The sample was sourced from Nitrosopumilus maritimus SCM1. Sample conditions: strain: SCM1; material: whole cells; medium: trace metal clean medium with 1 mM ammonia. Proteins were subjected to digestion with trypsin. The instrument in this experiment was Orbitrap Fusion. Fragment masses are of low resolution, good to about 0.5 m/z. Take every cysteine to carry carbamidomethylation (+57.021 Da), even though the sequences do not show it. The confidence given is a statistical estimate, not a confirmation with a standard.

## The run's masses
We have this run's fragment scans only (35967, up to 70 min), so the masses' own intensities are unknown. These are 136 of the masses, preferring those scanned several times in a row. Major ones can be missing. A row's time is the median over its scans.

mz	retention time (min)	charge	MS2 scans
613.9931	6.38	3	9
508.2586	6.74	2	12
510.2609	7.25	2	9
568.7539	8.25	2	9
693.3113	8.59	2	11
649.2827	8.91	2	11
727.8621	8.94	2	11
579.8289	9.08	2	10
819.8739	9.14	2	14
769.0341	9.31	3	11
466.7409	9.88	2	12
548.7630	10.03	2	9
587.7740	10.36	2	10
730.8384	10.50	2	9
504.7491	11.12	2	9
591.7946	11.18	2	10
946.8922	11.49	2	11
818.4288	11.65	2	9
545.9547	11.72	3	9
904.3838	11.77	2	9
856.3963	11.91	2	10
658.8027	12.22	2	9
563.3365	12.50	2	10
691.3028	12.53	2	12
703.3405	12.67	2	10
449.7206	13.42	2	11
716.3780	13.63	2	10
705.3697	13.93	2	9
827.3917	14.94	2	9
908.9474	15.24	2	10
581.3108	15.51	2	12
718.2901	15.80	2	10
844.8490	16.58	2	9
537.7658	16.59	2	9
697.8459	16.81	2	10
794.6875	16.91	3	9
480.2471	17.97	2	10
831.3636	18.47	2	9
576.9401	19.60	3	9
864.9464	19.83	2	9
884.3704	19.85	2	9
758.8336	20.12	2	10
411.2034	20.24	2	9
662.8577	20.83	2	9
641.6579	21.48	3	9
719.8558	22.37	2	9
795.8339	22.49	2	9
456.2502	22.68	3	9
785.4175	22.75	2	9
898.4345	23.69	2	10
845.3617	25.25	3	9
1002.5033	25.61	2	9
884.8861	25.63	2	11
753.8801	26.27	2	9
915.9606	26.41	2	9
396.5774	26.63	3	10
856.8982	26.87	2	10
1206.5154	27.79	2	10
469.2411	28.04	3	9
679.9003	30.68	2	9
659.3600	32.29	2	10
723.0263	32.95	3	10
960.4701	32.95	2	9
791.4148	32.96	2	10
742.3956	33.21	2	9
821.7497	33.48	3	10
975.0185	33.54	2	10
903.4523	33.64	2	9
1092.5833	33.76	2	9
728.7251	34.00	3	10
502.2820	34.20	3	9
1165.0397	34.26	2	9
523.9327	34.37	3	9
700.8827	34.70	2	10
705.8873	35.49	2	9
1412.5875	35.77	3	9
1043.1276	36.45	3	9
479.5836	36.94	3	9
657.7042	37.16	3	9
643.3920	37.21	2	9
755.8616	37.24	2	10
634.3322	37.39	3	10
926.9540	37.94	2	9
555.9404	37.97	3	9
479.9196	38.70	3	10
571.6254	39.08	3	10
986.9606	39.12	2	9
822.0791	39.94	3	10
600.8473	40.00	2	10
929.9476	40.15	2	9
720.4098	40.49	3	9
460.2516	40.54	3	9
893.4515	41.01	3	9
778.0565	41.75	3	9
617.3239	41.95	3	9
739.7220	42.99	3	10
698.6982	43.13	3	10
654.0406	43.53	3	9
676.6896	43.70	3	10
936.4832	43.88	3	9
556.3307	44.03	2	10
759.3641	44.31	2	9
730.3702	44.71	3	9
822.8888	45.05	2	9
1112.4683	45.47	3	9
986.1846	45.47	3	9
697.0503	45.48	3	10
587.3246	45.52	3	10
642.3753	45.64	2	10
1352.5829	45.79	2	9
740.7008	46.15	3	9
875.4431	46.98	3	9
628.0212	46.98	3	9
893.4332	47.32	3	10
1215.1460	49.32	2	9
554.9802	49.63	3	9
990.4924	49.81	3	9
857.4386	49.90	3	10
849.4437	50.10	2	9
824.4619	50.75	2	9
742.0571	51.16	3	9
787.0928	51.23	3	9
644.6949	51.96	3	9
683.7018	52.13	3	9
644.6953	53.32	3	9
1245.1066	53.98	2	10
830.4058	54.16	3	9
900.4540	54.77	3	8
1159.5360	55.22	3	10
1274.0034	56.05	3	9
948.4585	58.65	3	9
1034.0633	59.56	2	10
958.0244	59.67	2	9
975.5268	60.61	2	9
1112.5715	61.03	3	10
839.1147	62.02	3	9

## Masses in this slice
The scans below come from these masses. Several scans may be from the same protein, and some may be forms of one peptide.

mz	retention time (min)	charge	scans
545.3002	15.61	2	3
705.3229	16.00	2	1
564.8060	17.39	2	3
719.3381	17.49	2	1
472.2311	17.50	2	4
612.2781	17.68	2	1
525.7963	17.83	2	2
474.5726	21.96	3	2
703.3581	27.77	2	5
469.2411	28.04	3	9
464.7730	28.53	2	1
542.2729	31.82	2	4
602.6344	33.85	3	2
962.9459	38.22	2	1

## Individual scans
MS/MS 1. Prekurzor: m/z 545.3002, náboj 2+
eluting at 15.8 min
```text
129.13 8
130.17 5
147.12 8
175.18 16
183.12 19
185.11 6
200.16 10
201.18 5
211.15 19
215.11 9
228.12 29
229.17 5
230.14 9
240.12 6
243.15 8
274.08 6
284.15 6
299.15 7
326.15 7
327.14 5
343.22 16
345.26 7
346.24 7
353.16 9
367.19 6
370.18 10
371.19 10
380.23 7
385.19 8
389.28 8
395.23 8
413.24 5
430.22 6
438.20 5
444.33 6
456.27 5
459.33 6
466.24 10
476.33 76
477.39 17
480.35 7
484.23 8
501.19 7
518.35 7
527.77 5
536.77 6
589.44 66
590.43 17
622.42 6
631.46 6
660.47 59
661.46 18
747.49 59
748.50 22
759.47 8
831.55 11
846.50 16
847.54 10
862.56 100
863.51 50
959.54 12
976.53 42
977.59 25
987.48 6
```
Peaks accounted for: {"175.18": "y(1) +R", "389.28": "y(3) +TI", "476.33": "y(4) +S", "589.44": "y(5) +I", "660.47": "y(6) +A", "747.49": "y(7) +S", "862.56": "y(8) +D", "976.53": "y(9) +N", "228.12": "b(2) +LN", "343.22": "b(3) +D", "430.22": "b(4) +S", "501.19": "b(5) +A", "459.33": "y(4)-NH3", "959.54": "y(9)-NH3", "211.15": "b(2)-NH3", "326.15": "b(3)-NH3", "413.24": "b(4)-NH3", "484.23": "b(5)-NH3", "200.16": "a(2)", "477.39": "y(4) M+1", "590.43": "y(5) M+1", "661.46": "y(6) M+1", "748.50": "y(7) M+1", "863.51": "y(8) M+1", "977.59": "y(9) M+1"}
Putative peptide: LNDSAISTIR
Confidence in the match: secure, 99%
Close rivals: none in contention

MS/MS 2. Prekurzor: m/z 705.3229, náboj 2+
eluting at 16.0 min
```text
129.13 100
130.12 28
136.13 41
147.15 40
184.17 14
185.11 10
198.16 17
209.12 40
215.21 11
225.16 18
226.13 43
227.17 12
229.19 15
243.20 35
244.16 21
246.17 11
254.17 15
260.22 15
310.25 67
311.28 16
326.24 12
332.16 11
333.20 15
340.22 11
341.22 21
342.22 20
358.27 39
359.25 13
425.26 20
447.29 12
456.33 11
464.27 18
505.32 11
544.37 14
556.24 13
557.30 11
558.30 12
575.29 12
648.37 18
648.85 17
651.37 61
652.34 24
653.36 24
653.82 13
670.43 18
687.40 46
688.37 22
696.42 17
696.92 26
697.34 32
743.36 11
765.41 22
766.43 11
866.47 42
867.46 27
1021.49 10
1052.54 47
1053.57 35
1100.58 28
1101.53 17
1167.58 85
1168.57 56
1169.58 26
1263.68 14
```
Peaks accounted for: {"147.15": "y(1) +K", "310.25": "y(2) +Y", "425.26": "y(3) +D", "651.37": "y(5) +PE", "326.24": "y(5)++", "765.41": "y(6) +N", "866.47": "y(7) +T", "1052.54": "y(8) +W", "1167.58": "y(9) +D", "648.37": "y(10)++ +K", "243.20": "b(2) +NK", "358.27": "b(3) +D", "544.37": "b(4) +W", "1100.58": "b(9)", "1263.68": "b(10) +Y", "129.13": "y(1)-H2O", "225.16": "b(2)-H2O", "226.13": "b(2)-NH3", "340.22": "b(3)-H2O", "341.22": "b(3)-NH3", "215.21": "a(2)", "696.42": "precursor-H2O++", "136.13": "imm Y", "359.25": "b(3) M+1", "652.34": "y(5) M+1", "766.43": "y(6) M+1", "867.46": "y(7) M+1", "1053.57": "y(8) M+1", "1101.53": "b(9) M+1", "1168.57": "y(9) M+1"}
Putative peptide: NKDWTNPEDYK
Confidence in the match: secure, 99%
Close rivals: none in contention

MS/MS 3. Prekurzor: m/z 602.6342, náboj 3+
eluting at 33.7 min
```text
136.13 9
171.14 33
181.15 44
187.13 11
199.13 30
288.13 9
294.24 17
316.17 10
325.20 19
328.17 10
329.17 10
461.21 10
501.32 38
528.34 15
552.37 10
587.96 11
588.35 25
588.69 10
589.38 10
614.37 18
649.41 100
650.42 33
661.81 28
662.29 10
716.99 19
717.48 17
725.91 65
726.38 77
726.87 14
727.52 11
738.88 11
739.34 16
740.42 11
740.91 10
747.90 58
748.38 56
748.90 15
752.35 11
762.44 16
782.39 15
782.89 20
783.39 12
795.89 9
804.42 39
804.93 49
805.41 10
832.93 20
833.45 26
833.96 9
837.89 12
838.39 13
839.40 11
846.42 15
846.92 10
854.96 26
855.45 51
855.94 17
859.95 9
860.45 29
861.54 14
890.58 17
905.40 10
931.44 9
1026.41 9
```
Peaks accounted for: {"552.37": "y(4)", "649.41": "y(5) +P", "325.20": "y(5)++", "762.44": "y(6) +I", "859.95": "y(16)++", "931.44": "b(10)", "650.42": "y(5) M+1"}
Putative peptide: SSTAVGTPDDIIPTFER
Confidence in the match: probable, 90%
Close rivals: none in contention

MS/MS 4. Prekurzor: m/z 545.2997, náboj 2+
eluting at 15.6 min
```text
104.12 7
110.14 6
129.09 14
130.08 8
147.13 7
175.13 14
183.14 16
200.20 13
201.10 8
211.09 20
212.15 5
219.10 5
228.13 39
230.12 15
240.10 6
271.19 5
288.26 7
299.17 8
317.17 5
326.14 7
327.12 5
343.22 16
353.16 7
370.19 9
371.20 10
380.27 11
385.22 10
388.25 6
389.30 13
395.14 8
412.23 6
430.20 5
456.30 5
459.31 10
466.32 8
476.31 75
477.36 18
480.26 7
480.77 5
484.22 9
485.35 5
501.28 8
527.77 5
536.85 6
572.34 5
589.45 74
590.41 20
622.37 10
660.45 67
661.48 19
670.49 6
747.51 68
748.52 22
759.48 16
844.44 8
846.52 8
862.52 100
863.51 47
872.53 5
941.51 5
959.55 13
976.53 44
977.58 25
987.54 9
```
The same precursor as scan 1 and at about the same time. The peaks in common include scan 1's y(1), y(3), y(4), y(5), y(6), y(7), y(8) and y(9).
Peaks accounted for: {"175.13": "y(1) +R", "288.26": "y(2) +I", "389.30": "y(3) +T", "476.31": "y(4) +S", "589.45": "y(5) +I", "660.45": "y(6) +A", "747.51": "y(7) +S", "862.52": "y(8) +D", "976.53": "y(9) +N", "228.13": "b(2) +LN", "343.22": "b(3) +D", "430.20": "b(4) +S", "501.28": "b(5) +A", "271.19": "y(2)-NH3", "371.20": "y(3)-H2O", "459.31": "y(4)-NH3", "572.34": "y(5)-NH3", "844.44": "y(8)-H2O", "959.55": "y(9)-NH3", "211.09": "b(2)-NH3", "326.14": "b(3)-NH3", "412.23": "b(4)-H2O", "484.22": "b(5)-NH3", "200.20": "a(2)", "477.36": "y(4) M+1", "590.41": "y(5) M+1", "661.48": "y(6) M+1", "748.52": "y(7) M+1", "863.51": "y(8) M+1", "977.58": "y(9) M+1"}
Putative peptide: LNDSAISTIR
Confidence in the match: secure, 99%
Close rivals: none in contention

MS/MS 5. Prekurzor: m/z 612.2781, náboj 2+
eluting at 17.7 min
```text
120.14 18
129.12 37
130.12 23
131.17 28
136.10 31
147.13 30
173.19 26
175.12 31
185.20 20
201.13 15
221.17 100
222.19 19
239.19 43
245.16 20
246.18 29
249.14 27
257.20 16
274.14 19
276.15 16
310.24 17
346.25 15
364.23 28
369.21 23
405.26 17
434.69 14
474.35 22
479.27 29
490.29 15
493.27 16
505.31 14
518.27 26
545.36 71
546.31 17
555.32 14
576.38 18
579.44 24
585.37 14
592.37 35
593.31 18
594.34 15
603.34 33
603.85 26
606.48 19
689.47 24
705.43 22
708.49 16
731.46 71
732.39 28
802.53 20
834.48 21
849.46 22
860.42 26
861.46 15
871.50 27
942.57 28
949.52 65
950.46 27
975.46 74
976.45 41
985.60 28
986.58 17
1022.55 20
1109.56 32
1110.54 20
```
Peaks accounted for: {"175.12": "y(1) +R", "346.25": "y(3) +NG", "474.35": "y(4) +Q", "545.36": "y(5) +A", "731.46": "y(6) +W", "975.46": "y(8) +DE", "249.14": "b(2) +TF", "364.23": "b(3) +D", "493.27": "b(4) +E", "221.17": "a(2)", "860.42": "y(7) or b(7)-H2O", "603.34": "precursor-H2O++", "120.14": "imm F", "546.31": "y(5) M+1", "976.45": "y(8) M+1"}
Putative peptide: TFDEWAQNGR
Confidence in the match: secure, 99%
Close rivals: none in contention

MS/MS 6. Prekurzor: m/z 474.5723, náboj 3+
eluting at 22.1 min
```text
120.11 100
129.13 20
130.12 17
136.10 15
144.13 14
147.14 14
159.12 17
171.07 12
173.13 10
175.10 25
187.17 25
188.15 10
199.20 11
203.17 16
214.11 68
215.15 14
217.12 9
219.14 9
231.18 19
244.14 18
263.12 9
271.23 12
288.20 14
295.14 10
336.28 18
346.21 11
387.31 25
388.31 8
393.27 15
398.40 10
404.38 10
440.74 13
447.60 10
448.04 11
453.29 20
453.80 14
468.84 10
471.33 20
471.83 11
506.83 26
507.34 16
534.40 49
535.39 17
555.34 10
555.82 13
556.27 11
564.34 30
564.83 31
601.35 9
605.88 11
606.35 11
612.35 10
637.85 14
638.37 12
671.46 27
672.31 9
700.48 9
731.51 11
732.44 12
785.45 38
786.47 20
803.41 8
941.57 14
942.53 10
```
Peaks accounted for: {"175.10": "y(1) +R", "288.20": "y(2) +I", "387.31": "y(3) +V", "534.40": "y(4) +F", "671.46": "y(5) +H", "336.28": "y(5)++", "785.45": "y(6) +N", "393.27": "y(6)++", "941.57": "y(8) +GV", "471.33": "y(8)++", "506.83": "y(9)++ +A", "564.34": "y(10)++ +D", "637.85": "y(11)++ +M[+15.9949]", "295.14": "b(2) +FM[+15.9949]", "271.23": "y(2)-NH3", "468.84": "precursor-H2O+++", "120.11": "imm F", "388.31": "y(3) M+1", "535.39": "y(4) M+1", "672.31": "y(5) M+1", "786.47": "y(6) M+1", "942.53": "y(8) M+1"}
Putative peptide: FM[+15.9949]DAGVNHFVIR
Confidence in the match: secure, 99%
Close rivals: none in contention

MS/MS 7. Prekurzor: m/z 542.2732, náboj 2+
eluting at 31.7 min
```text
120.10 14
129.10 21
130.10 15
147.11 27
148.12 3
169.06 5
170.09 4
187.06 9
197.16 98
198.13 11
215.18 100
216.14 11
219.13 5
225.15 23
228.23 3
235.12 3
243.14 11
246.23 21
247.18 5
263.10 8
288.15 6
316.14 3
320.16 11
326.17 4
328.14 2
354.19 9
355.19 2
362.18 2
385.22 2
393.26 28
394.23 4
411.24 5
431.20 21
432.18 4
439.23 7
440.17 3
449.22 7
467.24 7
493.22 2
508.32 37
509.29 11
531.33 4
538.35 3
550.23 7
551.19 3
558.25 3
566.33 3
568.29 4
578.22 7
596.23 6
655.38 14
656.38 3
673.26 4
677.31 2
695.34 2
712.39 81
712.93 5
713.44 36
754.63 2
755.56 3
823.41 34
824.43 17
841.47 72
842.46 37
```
Peaks accounted for: {"147.11": "y(1) +K", "246.23": "y(2) +V", "393.26": "y(3) +F", "508.32": "y(4) +D", "655.38": "y(5) +F", "712.39": "y(6) +G", "841.47": "y(7) +E", "243.14": "b(2) +EI", "129.10": "y(1)-H2O", "228.23": "y(2)-H2O", "695.34": "y(6)-NH3", "225.15": "b(2)-H2O", "354.19": "b(3)-H2O", "411.24": "b(4)-H2O", "558.25": "b(5)-H2O", "673.26": "b(6)-H2O", "215.18": "a(2)", "120.10": "imm F", "394.23": "y(3) M+1", "509.29": "y(4) M+1", "656.38": "y(5) M+1", "842.46": "y(7) M+1"}
Putative peptide: EIEGFDFVK
Confidence in the match: secure, 99%
Close rivals: none in contention

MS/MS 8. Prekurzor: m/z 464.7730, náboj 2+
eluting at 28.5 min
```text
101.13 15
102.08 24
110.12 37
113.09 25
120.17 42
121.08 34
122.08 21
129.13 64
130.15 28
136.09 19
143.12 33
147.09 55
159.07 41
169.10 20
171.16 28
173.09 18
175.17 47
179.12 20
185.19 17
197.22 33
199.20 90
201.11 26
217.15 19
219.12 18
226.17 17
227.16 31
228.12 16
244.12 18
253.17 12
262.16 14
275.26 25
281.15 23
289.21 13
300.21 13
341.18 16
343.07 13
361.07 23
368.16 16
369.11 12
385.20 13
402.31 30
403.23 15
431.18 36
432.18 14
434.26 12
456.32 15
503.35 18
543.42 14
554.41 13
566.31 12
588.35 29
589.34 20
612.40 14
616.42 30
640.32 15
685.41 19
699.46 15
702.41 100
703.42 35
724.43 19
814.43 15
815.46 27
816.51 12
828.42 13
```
Peaks accounted for: {"175.17": "y(1) +R", "289.21": "y(2) +N", "402.31": "y(3) +I", "588.35": "y(4) +W", "702.41": "y(5) +N", "815.46": "y(6) +L", "227.16": "b(2) +LL", "341.18": "b(3) +N", "640.32": "b(5) +WI", "685.41": "y(5)-NH3", "199.20": "a(2)", "159.07": "imm W", "703.42": "y(5) M+1", "816.51": "y(6) M+1"}
Putative peptide: LLNWINR
Confidence in the match: secure, 99%
Close rivals: none in contention

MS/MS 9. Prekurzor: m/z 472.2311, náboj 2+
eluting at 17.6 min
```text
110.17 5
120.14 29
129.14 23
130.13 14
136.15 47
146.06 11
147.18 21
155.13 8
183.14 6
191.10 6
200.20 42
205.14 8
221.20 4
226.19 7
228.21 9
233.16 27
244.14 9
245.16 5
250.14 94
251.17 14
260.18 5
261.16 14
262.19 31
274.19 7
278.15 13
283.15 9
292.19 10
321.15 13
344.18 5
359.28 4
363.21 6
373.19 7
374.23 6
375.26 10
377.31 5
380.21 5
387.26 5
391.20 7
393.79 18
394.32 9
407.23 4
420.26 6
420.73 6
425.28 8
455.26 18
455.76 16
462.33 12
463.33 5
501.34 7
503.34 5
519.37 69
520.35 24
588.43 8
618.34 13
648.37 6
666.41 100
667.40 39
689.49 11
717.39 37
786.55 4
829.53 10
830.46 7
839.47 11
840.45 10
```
Peaks accounted for: {"147.18": "y(1) +K", "262.19": "y(2) +D", "375.26": "y(3) +I", "462.33": "y(4) +S", "519.37": "y(5) +G", "666.41": "y(6) +F", "829.53": "y(7) +Y", "278.15": "b(2) +NY", "425.28": "b(3) +F", "129.14": "y(1)-H2O", "244.14": "y(2)-H2O", "501.34": "y(5)-H2O", "648.37": "y(6)-H2O", "261.16": "b(2)-NH3", "407.23": "b(3)-H2O", "250.14": "a(2)", "120.14": "imm F", "136.15": "imm Y", "520.35": "y(5) M+1", "667.40": "y(6) M+1", "830.46": "y(7) M+1"}
Putative peptide: NYFGSIDK
Confidence in the match: secure, 99%
Close rivals: none in contention

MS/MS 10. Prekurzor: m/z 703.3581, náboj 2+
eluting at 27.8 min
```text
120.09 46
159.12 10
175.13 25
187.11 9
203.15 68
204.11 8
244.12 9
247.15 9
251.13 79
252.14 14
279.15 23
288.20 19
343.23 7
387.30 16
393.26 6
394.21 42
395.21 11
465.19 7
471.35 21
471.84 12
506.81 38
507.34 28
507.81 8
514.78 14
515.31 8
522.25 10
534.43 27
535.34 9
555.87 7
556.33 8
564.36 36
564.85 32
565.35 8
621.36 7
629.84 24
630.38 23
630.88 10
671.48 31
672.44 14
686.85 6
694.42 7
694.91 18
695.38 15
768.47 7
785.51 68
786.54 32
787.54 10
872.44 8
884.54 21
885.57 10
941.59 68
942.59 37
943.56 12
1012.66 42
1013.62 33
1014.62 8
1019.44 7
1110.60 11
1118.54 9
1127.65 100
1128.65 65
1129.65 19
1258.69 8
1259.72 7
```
Compared with scan 6, this peptide measures about 15.99 Da lighter. Shared peaks include scan 6's y(4), y(5), y(6), y(6)++, y(8), y(8)++, y(9)++ and y(10)++. Shifted by that mass, divided by the ion's charge: scan 6's b(2) to 279.15, y(11)++ to 629.84.
Peaks accounted for: {"175.13": "y(1) +R", "288.20": "y(2) +I", "387.30": "y(3) +V", "534.43": "y(4) +F", "671.48": "y(5) +H", "785.51": "y(6) +N", "393.26": "y(6)++", "884.54": "y(7) +V", "941.59": "y(8) +G", "471.35": "y(8)++", "1012.66": "y(9) +A", "506.81": "y(9)++", "1127.65": "y(10) +D", "564.36": "y(10)++", "1258.69": "y(11) +M", "629.84": "y(11)++", "279.15": "b(2) +FM", "394.21": "b(3) +D", "465.19": "b(4) +A", "522.25": "b(5) +G", "621.36": "b(6) +V", "872.44": "b(8) +NH", "1019.44": "b(9) +F", "1118.54": "b(10) +V", "768.47": "y(6)-NH3", "1110.60": "y(10)-NH3", "251.13": "a(2)", "694.42": "precursor-H2O++", "395.21": "b(3) M+1", "535.34": "y(4) M+1", "672.44": "y(5) M+1", "786.54": "y(6) M+1", "885.57": "y(7) M+1", "942.59": "y(8) M+1", "1013.62": "y(9) M+1", "1128.65": "y(10) M+1", "1259.72": "y(11) M+1"}
Putative peptide: FMDAGVNHFVIR
Confidence in the match: secure, 99%
Close rivals: none in contention

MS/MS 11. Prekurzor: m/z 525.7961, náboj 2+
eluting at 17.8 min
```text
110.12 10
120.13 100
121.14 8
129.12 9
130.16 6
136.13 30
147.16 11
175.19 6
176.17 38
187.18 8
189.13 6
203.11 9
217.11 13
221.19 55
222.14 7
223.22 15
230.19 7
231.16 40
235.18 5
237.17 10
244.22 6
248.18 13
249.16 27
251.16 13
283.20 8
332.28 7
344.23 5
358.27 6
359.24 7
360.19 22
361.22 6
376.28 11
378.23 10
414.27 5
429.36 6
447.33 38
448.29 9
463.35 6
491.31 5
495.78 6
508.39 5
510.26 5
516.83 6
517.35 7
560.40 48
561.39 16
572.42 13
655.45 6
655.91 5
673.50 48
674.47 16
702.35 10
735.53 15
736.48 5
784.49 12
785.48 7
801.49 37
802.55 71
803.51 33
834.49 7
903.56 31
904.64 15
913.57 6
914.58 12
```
Peaks accounted for: {"147.16": "y(1) +K", "248.18": "y(2) +T", "376.28": "y(3) +Q", "447.33": "y(4) +A", "560.40": "y(5) +L", "673.50": "y(6) +I", "802.55": "y(7) +E", "903.56": "y(8) +T", "249.16": "b(2) +FT", "378.23": "b(3) +E", "491.31": "b(4) +I", "129.12": "y(1)-H2O", "230.19": "y(2)-H2O", "358.27": "y(3)-H2O", "359.24": "y(3)-NH3", "429.36": "y(4)-H2O", "655.45": "y(6)-H2O", "784.49": "y(7)-H2O", "231.16": "b(2)-H2O", "360.19": "b(3)-H2O", "221.19": "a(2)", "463.35": "a(4)", "516.83": "precursor-H2O++", "448.29": "y(4) M+1", "561.39": "y(5) M+1", "674.47": "y(6) M+1"}
Putative peptide: FTEILAQTK
Confidence in the match: secure, 99%
Close rivals: none in contention

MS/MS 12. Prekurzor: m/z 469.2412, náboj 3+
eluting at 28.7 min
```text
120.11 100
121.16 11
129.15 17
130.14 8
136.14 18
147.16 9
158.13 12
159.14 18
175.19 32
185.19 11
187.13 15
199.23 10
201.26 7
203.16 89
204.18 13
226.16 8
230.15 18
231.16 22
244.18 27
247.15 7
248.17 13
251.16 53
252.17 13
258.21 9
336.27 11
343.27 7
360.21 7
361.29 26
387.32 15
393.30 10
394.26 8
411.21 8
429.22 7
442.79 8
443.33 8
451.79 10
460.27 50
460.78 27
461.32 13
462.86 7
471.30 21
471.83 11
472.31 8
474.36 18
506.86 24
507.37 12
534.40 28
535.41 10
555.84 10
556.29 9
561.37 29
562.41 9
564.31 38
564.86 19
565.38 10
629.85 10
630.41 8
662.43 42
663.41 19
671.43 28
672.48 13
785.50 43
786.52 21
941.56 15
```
Same neutral mass as scan 10, at another charge. Shared peaks include scan 10's y(5), y(6), y(6)++, y(8), y(8)++, y(9)++, y(10)++ and y(11)++.
Peaks accounted for: {"175.19": "y(1) +R", "387.32": "y(3) +VI", "534.40": "y(4) +F", "671.43": "y(5) +H", "336.27": "y(5)++", "785.50": "y(6) +N", "393.30": "y(6)++", "442.79": "y(7)++ +V", "941.56": "y(8) +G", "471.30": "y(8)++", "506.86": "y(9)++ +A", "564.31": "y(10)++ +D", "629.85": "y(11)++ +M", "158.13": "y(1)-NH3", "251.16": "a(2)", "120.11": "imm F", "535.41": "y(4) M+1", "672.48": "y(5) M+1", "786.52": "y(6) M+1"}
Putative peptide: FMDAGVNHFVIR
Confidence in the match: secure, 99%
Close rivals: none in contention

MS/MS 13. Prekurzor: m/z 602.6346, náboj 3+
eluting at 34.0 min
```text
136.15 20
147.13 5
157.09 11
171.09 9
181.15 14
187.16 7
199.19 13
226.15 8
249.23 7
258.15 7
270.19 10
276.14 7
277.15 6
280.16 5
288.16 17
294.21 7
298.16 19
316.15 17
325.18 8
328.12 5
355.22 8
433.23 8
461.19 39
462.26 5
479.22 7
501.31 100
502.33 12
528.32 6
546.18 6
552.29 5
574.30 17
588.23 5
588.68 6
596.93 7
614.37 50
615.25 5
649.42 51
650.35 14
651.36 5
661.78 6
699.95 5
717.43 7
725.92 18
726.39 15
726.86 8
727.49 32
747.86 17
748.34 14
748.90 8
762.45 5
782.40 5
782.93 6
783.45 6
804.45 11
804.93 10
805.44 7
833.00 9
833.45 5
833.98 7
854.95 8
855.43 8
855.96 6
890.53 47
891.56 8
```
Same precursor as scan 3 and at about the same time. Shared peaks include that scan's y(4), y(5) and y(6).
Peaks accounted for: {"552.29": "y(4)", "649.42": "y(5) +P", "762.45": "y(6) +I", "276.14": "b(3) +SST", "433.23": "y(3)-H2O", "258.15": "b(3)-H2O", "147.13": "a(2)", "157.09": "b(2)-H2O or y(1)-H2O", "650.35": "y(5) M+1"}
Putative peptide: SSTAVGTPDDIIPTFER
Confidence in the match: probable, 90%
Close rivals: none in contention

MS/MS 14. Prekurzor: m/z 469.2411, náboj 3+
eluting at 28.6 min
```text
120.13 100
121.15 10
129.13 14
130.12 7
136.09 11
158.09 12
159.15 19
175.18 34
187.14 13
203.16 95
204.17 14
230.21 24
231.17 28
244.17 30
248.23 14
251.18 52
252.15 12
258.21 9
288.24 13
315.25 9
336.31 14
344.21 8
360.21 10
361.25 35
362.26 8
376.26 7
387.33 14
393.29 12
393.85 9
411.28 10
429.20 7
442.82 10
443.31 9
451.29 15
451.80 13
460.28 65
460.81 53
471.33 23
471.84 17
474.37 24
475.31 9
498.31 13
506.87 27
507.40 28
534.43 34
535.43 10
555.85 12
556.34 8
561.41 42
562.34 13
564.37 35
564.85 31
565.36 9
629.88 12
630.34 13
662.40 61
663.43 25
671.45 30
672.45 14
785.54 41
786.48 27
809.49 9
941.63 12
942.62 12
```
Same neutral mass as scan 10, at another charge. Recurring here: that scan's y(5), y(6), y(6)++, y(8), y(8)++, y(9)++, y(10)++ and y(11)++.
Peaks accounted for: {"175.18": "y(1) +R", "288.24": "y(2) +I", "387.33": "y(3) +V", "534.43": "y(4) +F", "671.45": "y(5) +H", "336.31": "y(5)++", "785.54": "y(6) +N", "393.29": "y(6)++", "442.82": "y(7)++ +V", "941.63": "y(8) +G", "471.33": "y(8)++", "506.87": "y(9)++ +A", "564.37": "y(10)++ +D", "629.88": "y(11)++ +M", "376.26": "b(3)-H2O", "251.18": "a(2)", "120.13": "imm F", "535.43": "y(4) M+1", "672.45": "y(5) M+1", "786.48": "y(6) M+1"}
Putative peptide: FMDAGVNHFVIR
Confidence in the match: secure, 99%
Close rivals: none in contention

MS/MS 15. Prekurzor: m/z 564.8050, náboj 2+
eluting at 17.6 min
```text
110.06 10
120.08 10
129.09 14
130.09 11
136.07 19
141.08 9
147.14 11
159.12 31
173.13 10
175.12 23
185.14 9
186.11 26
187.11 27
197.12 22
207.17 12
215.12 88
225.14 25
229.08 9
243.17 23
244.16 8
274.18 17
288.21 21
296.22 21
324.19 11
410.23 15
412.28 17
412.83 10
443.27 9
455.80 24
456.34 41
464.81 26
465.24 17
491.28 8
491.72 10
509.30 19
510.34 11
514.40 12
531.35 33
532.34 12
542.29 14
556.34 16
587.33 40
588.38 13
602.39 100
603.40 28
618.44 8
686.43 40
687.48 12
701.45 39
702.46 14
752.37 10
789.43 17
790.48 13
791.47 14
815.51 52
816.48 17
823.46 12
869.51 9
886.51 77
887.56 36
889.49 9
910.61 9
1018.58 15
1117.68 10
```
Peaks accounted for: {"175.12": "y(1) +R", "288.21": "y(2) +L", "456.34": "y(4) +PA", "587.33": "y(5) +M", "686.43": "y(6) +V", "823.46": "y(7) +H", "910.61": "y(8) +S", "455.80": "y(8)++", "491.28": "y(9)++ +A", "443.27": "b(4)", "542.29": "b(5) +V", "752.37": "b(7)-H2O", "110.06": "imm H", "588.38": "y(5) M+1", "687.48": "y(6) M+1"}
Putative peptide: FASHVMPALR
Confidence in the match: secure, 99%
Close rivals: none in contention

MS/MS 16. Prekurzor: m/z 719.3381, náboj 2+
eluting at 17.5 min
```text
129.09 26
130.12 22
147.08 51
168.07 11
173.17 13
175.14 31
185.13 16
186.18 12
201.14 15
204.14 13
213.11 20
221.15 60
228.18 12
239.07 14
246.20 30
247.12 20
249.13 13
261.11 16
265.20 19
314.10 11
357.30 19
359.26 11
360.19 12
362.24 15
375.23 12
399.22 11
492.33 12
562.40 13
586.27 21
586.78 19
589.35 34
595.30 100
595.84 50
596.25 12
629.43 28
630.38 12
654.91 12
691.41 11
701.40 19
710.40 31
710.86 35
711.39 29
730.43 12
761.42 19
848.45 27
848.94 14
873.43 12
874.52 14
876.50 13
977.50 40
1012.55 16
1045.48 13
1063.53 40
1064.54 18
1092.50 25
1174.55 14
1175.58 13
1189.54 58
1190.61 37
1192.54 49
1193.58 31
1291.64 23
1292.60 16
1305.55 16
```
Peaks accounted for: {"147.08": "y(1) +K", "246.20": "y(2) +V", "375.23": "y(3) +E", "654.91": "y(10)++", "1063.53": "b(8)", "1192.54": "b(9) +E", "1291.64": "b(10) +V", "129.09": "y(1)-H2O", "228.18": "y(2)-H2O", "357.30": "y(3)-H2O", "362.24": "b(3)-H2O", "1045.48": "b(8)-H2O", "1174.55": "b(9)-H2O", "265.20": "a(2)", "710.40": "precursor-H2O++", "1064.54": "b(8) M+1", "1175.58": "b(9)-H2O M+1", "1193.58": "b(9) M+1", "1292.60": "b(10) M+1"}
Putative peptide: EYSERPWDEVK
Confidence in the match: probable, 90%
Close rivals: none in contention

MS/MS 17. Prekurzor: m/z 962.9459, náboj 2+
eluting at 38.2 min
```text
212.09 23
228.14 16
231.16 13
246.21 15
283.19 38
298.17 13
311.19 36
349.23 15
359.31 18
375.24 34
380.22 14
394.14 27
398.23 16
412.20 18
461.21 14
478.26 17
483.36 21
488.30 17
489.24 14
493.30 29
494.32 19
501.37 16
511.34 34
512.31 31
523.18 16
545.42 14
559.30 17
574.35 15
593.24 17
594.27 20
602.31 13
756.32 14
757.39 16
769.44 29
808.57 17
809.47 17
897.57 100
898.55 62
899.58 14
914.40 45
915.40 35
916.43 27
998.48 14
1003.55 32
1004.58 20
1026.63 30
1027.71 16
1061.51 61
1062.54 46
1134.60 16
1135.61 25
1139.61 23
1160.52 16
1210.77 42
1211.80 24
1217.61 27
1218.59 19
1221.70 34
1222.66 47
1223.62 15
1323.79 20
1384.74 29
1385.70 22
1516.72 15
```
Peaks accounted for: {"246.21": "y(2) +VK", "359.31": "y(3) +I", "545.42": "y(4) +W", "1003.55": "y(8)", "1134.60": "y(9) +M", "1221.70": "y(10) +S", "1384.74": "y(11) +Y", "757.39": "y(12)++ +E", "311.19": "b(2) +YF", "412.20": "b(3) +T", "228.14": "y(2)-H2O", "394.14": "b(3)-H2O", "523.18": "b(4)-H2O", "283.19": "a(2)", "1004.58": "y(8) M+1", "1385.70": "y(11) M+1"}
Putative peptide: YFTEYSMSNQEWIVK
Confidence in the match: secure, 99%
Close rivals: none in contention

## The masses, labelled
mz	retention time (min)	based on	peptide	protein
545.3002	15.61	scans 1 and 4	LNDSAISTIR	Uncharacterized protein (A9A4C4)
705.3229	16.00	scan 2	NKDWTNPEDYK	Uncharacterized protein (A9A4C4)
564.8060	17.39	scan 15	FASHVMPALR	Luciferase family protein (A9A4M7)
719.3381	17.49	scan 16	EYSERPWDEVK	Radical SAM domain protein (A9A1X6)
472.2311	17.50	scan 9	NYFGSIDK	Luciferase family protein (A9A4M7)
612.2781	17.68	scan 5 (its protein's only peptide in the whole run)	TFDEWAQNGR	Methyltransferase type 11 (A9A396) (rests on one peptide)
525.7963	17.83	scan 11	FTEILAQTK	Uncharacterized protein (A9A4C4)
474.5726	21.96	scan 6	FM[+15.9949]DAGVNHFVIR	Luciferase family protein (A9A4M7)
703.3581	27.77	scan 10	FMDAGVNHFVIR	Luciferase family protein (A9A4M7)
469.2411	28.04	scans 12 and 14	FMDAGVNHFVIR	Luciferase family protein (A9A4M7)
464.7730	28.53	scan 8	LLNWINR	Sulfatase (A9A3D0)
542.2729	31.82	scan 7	EIEGFDFVK	Luciferase family protein (A9A4M7)
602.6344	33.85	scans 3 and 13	SSTAVGTPDDIIPTFER	Luciferase family protein (A9A4M7)
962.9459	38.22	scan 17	YFTEYSMSNQEWIVK	Luciferase family protein (A9A4M7)

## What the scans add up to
- Scans 1, 2, 4 and 11: 3 peptides of Uncharacterized protein (Nmar_0717, A9A4C4). These scans cover residues 27-37, 70-78 and 91-100 of its 103 residues.
- Scans 3, 6, 7, 9, 10, 12, 13, 14, 15 and 17: 6 peptides of Luciferase family protein (Nmar_1109, A9A4M7). These scans cover residues 275-298, 313-341 and 346-363 of its 368 residues.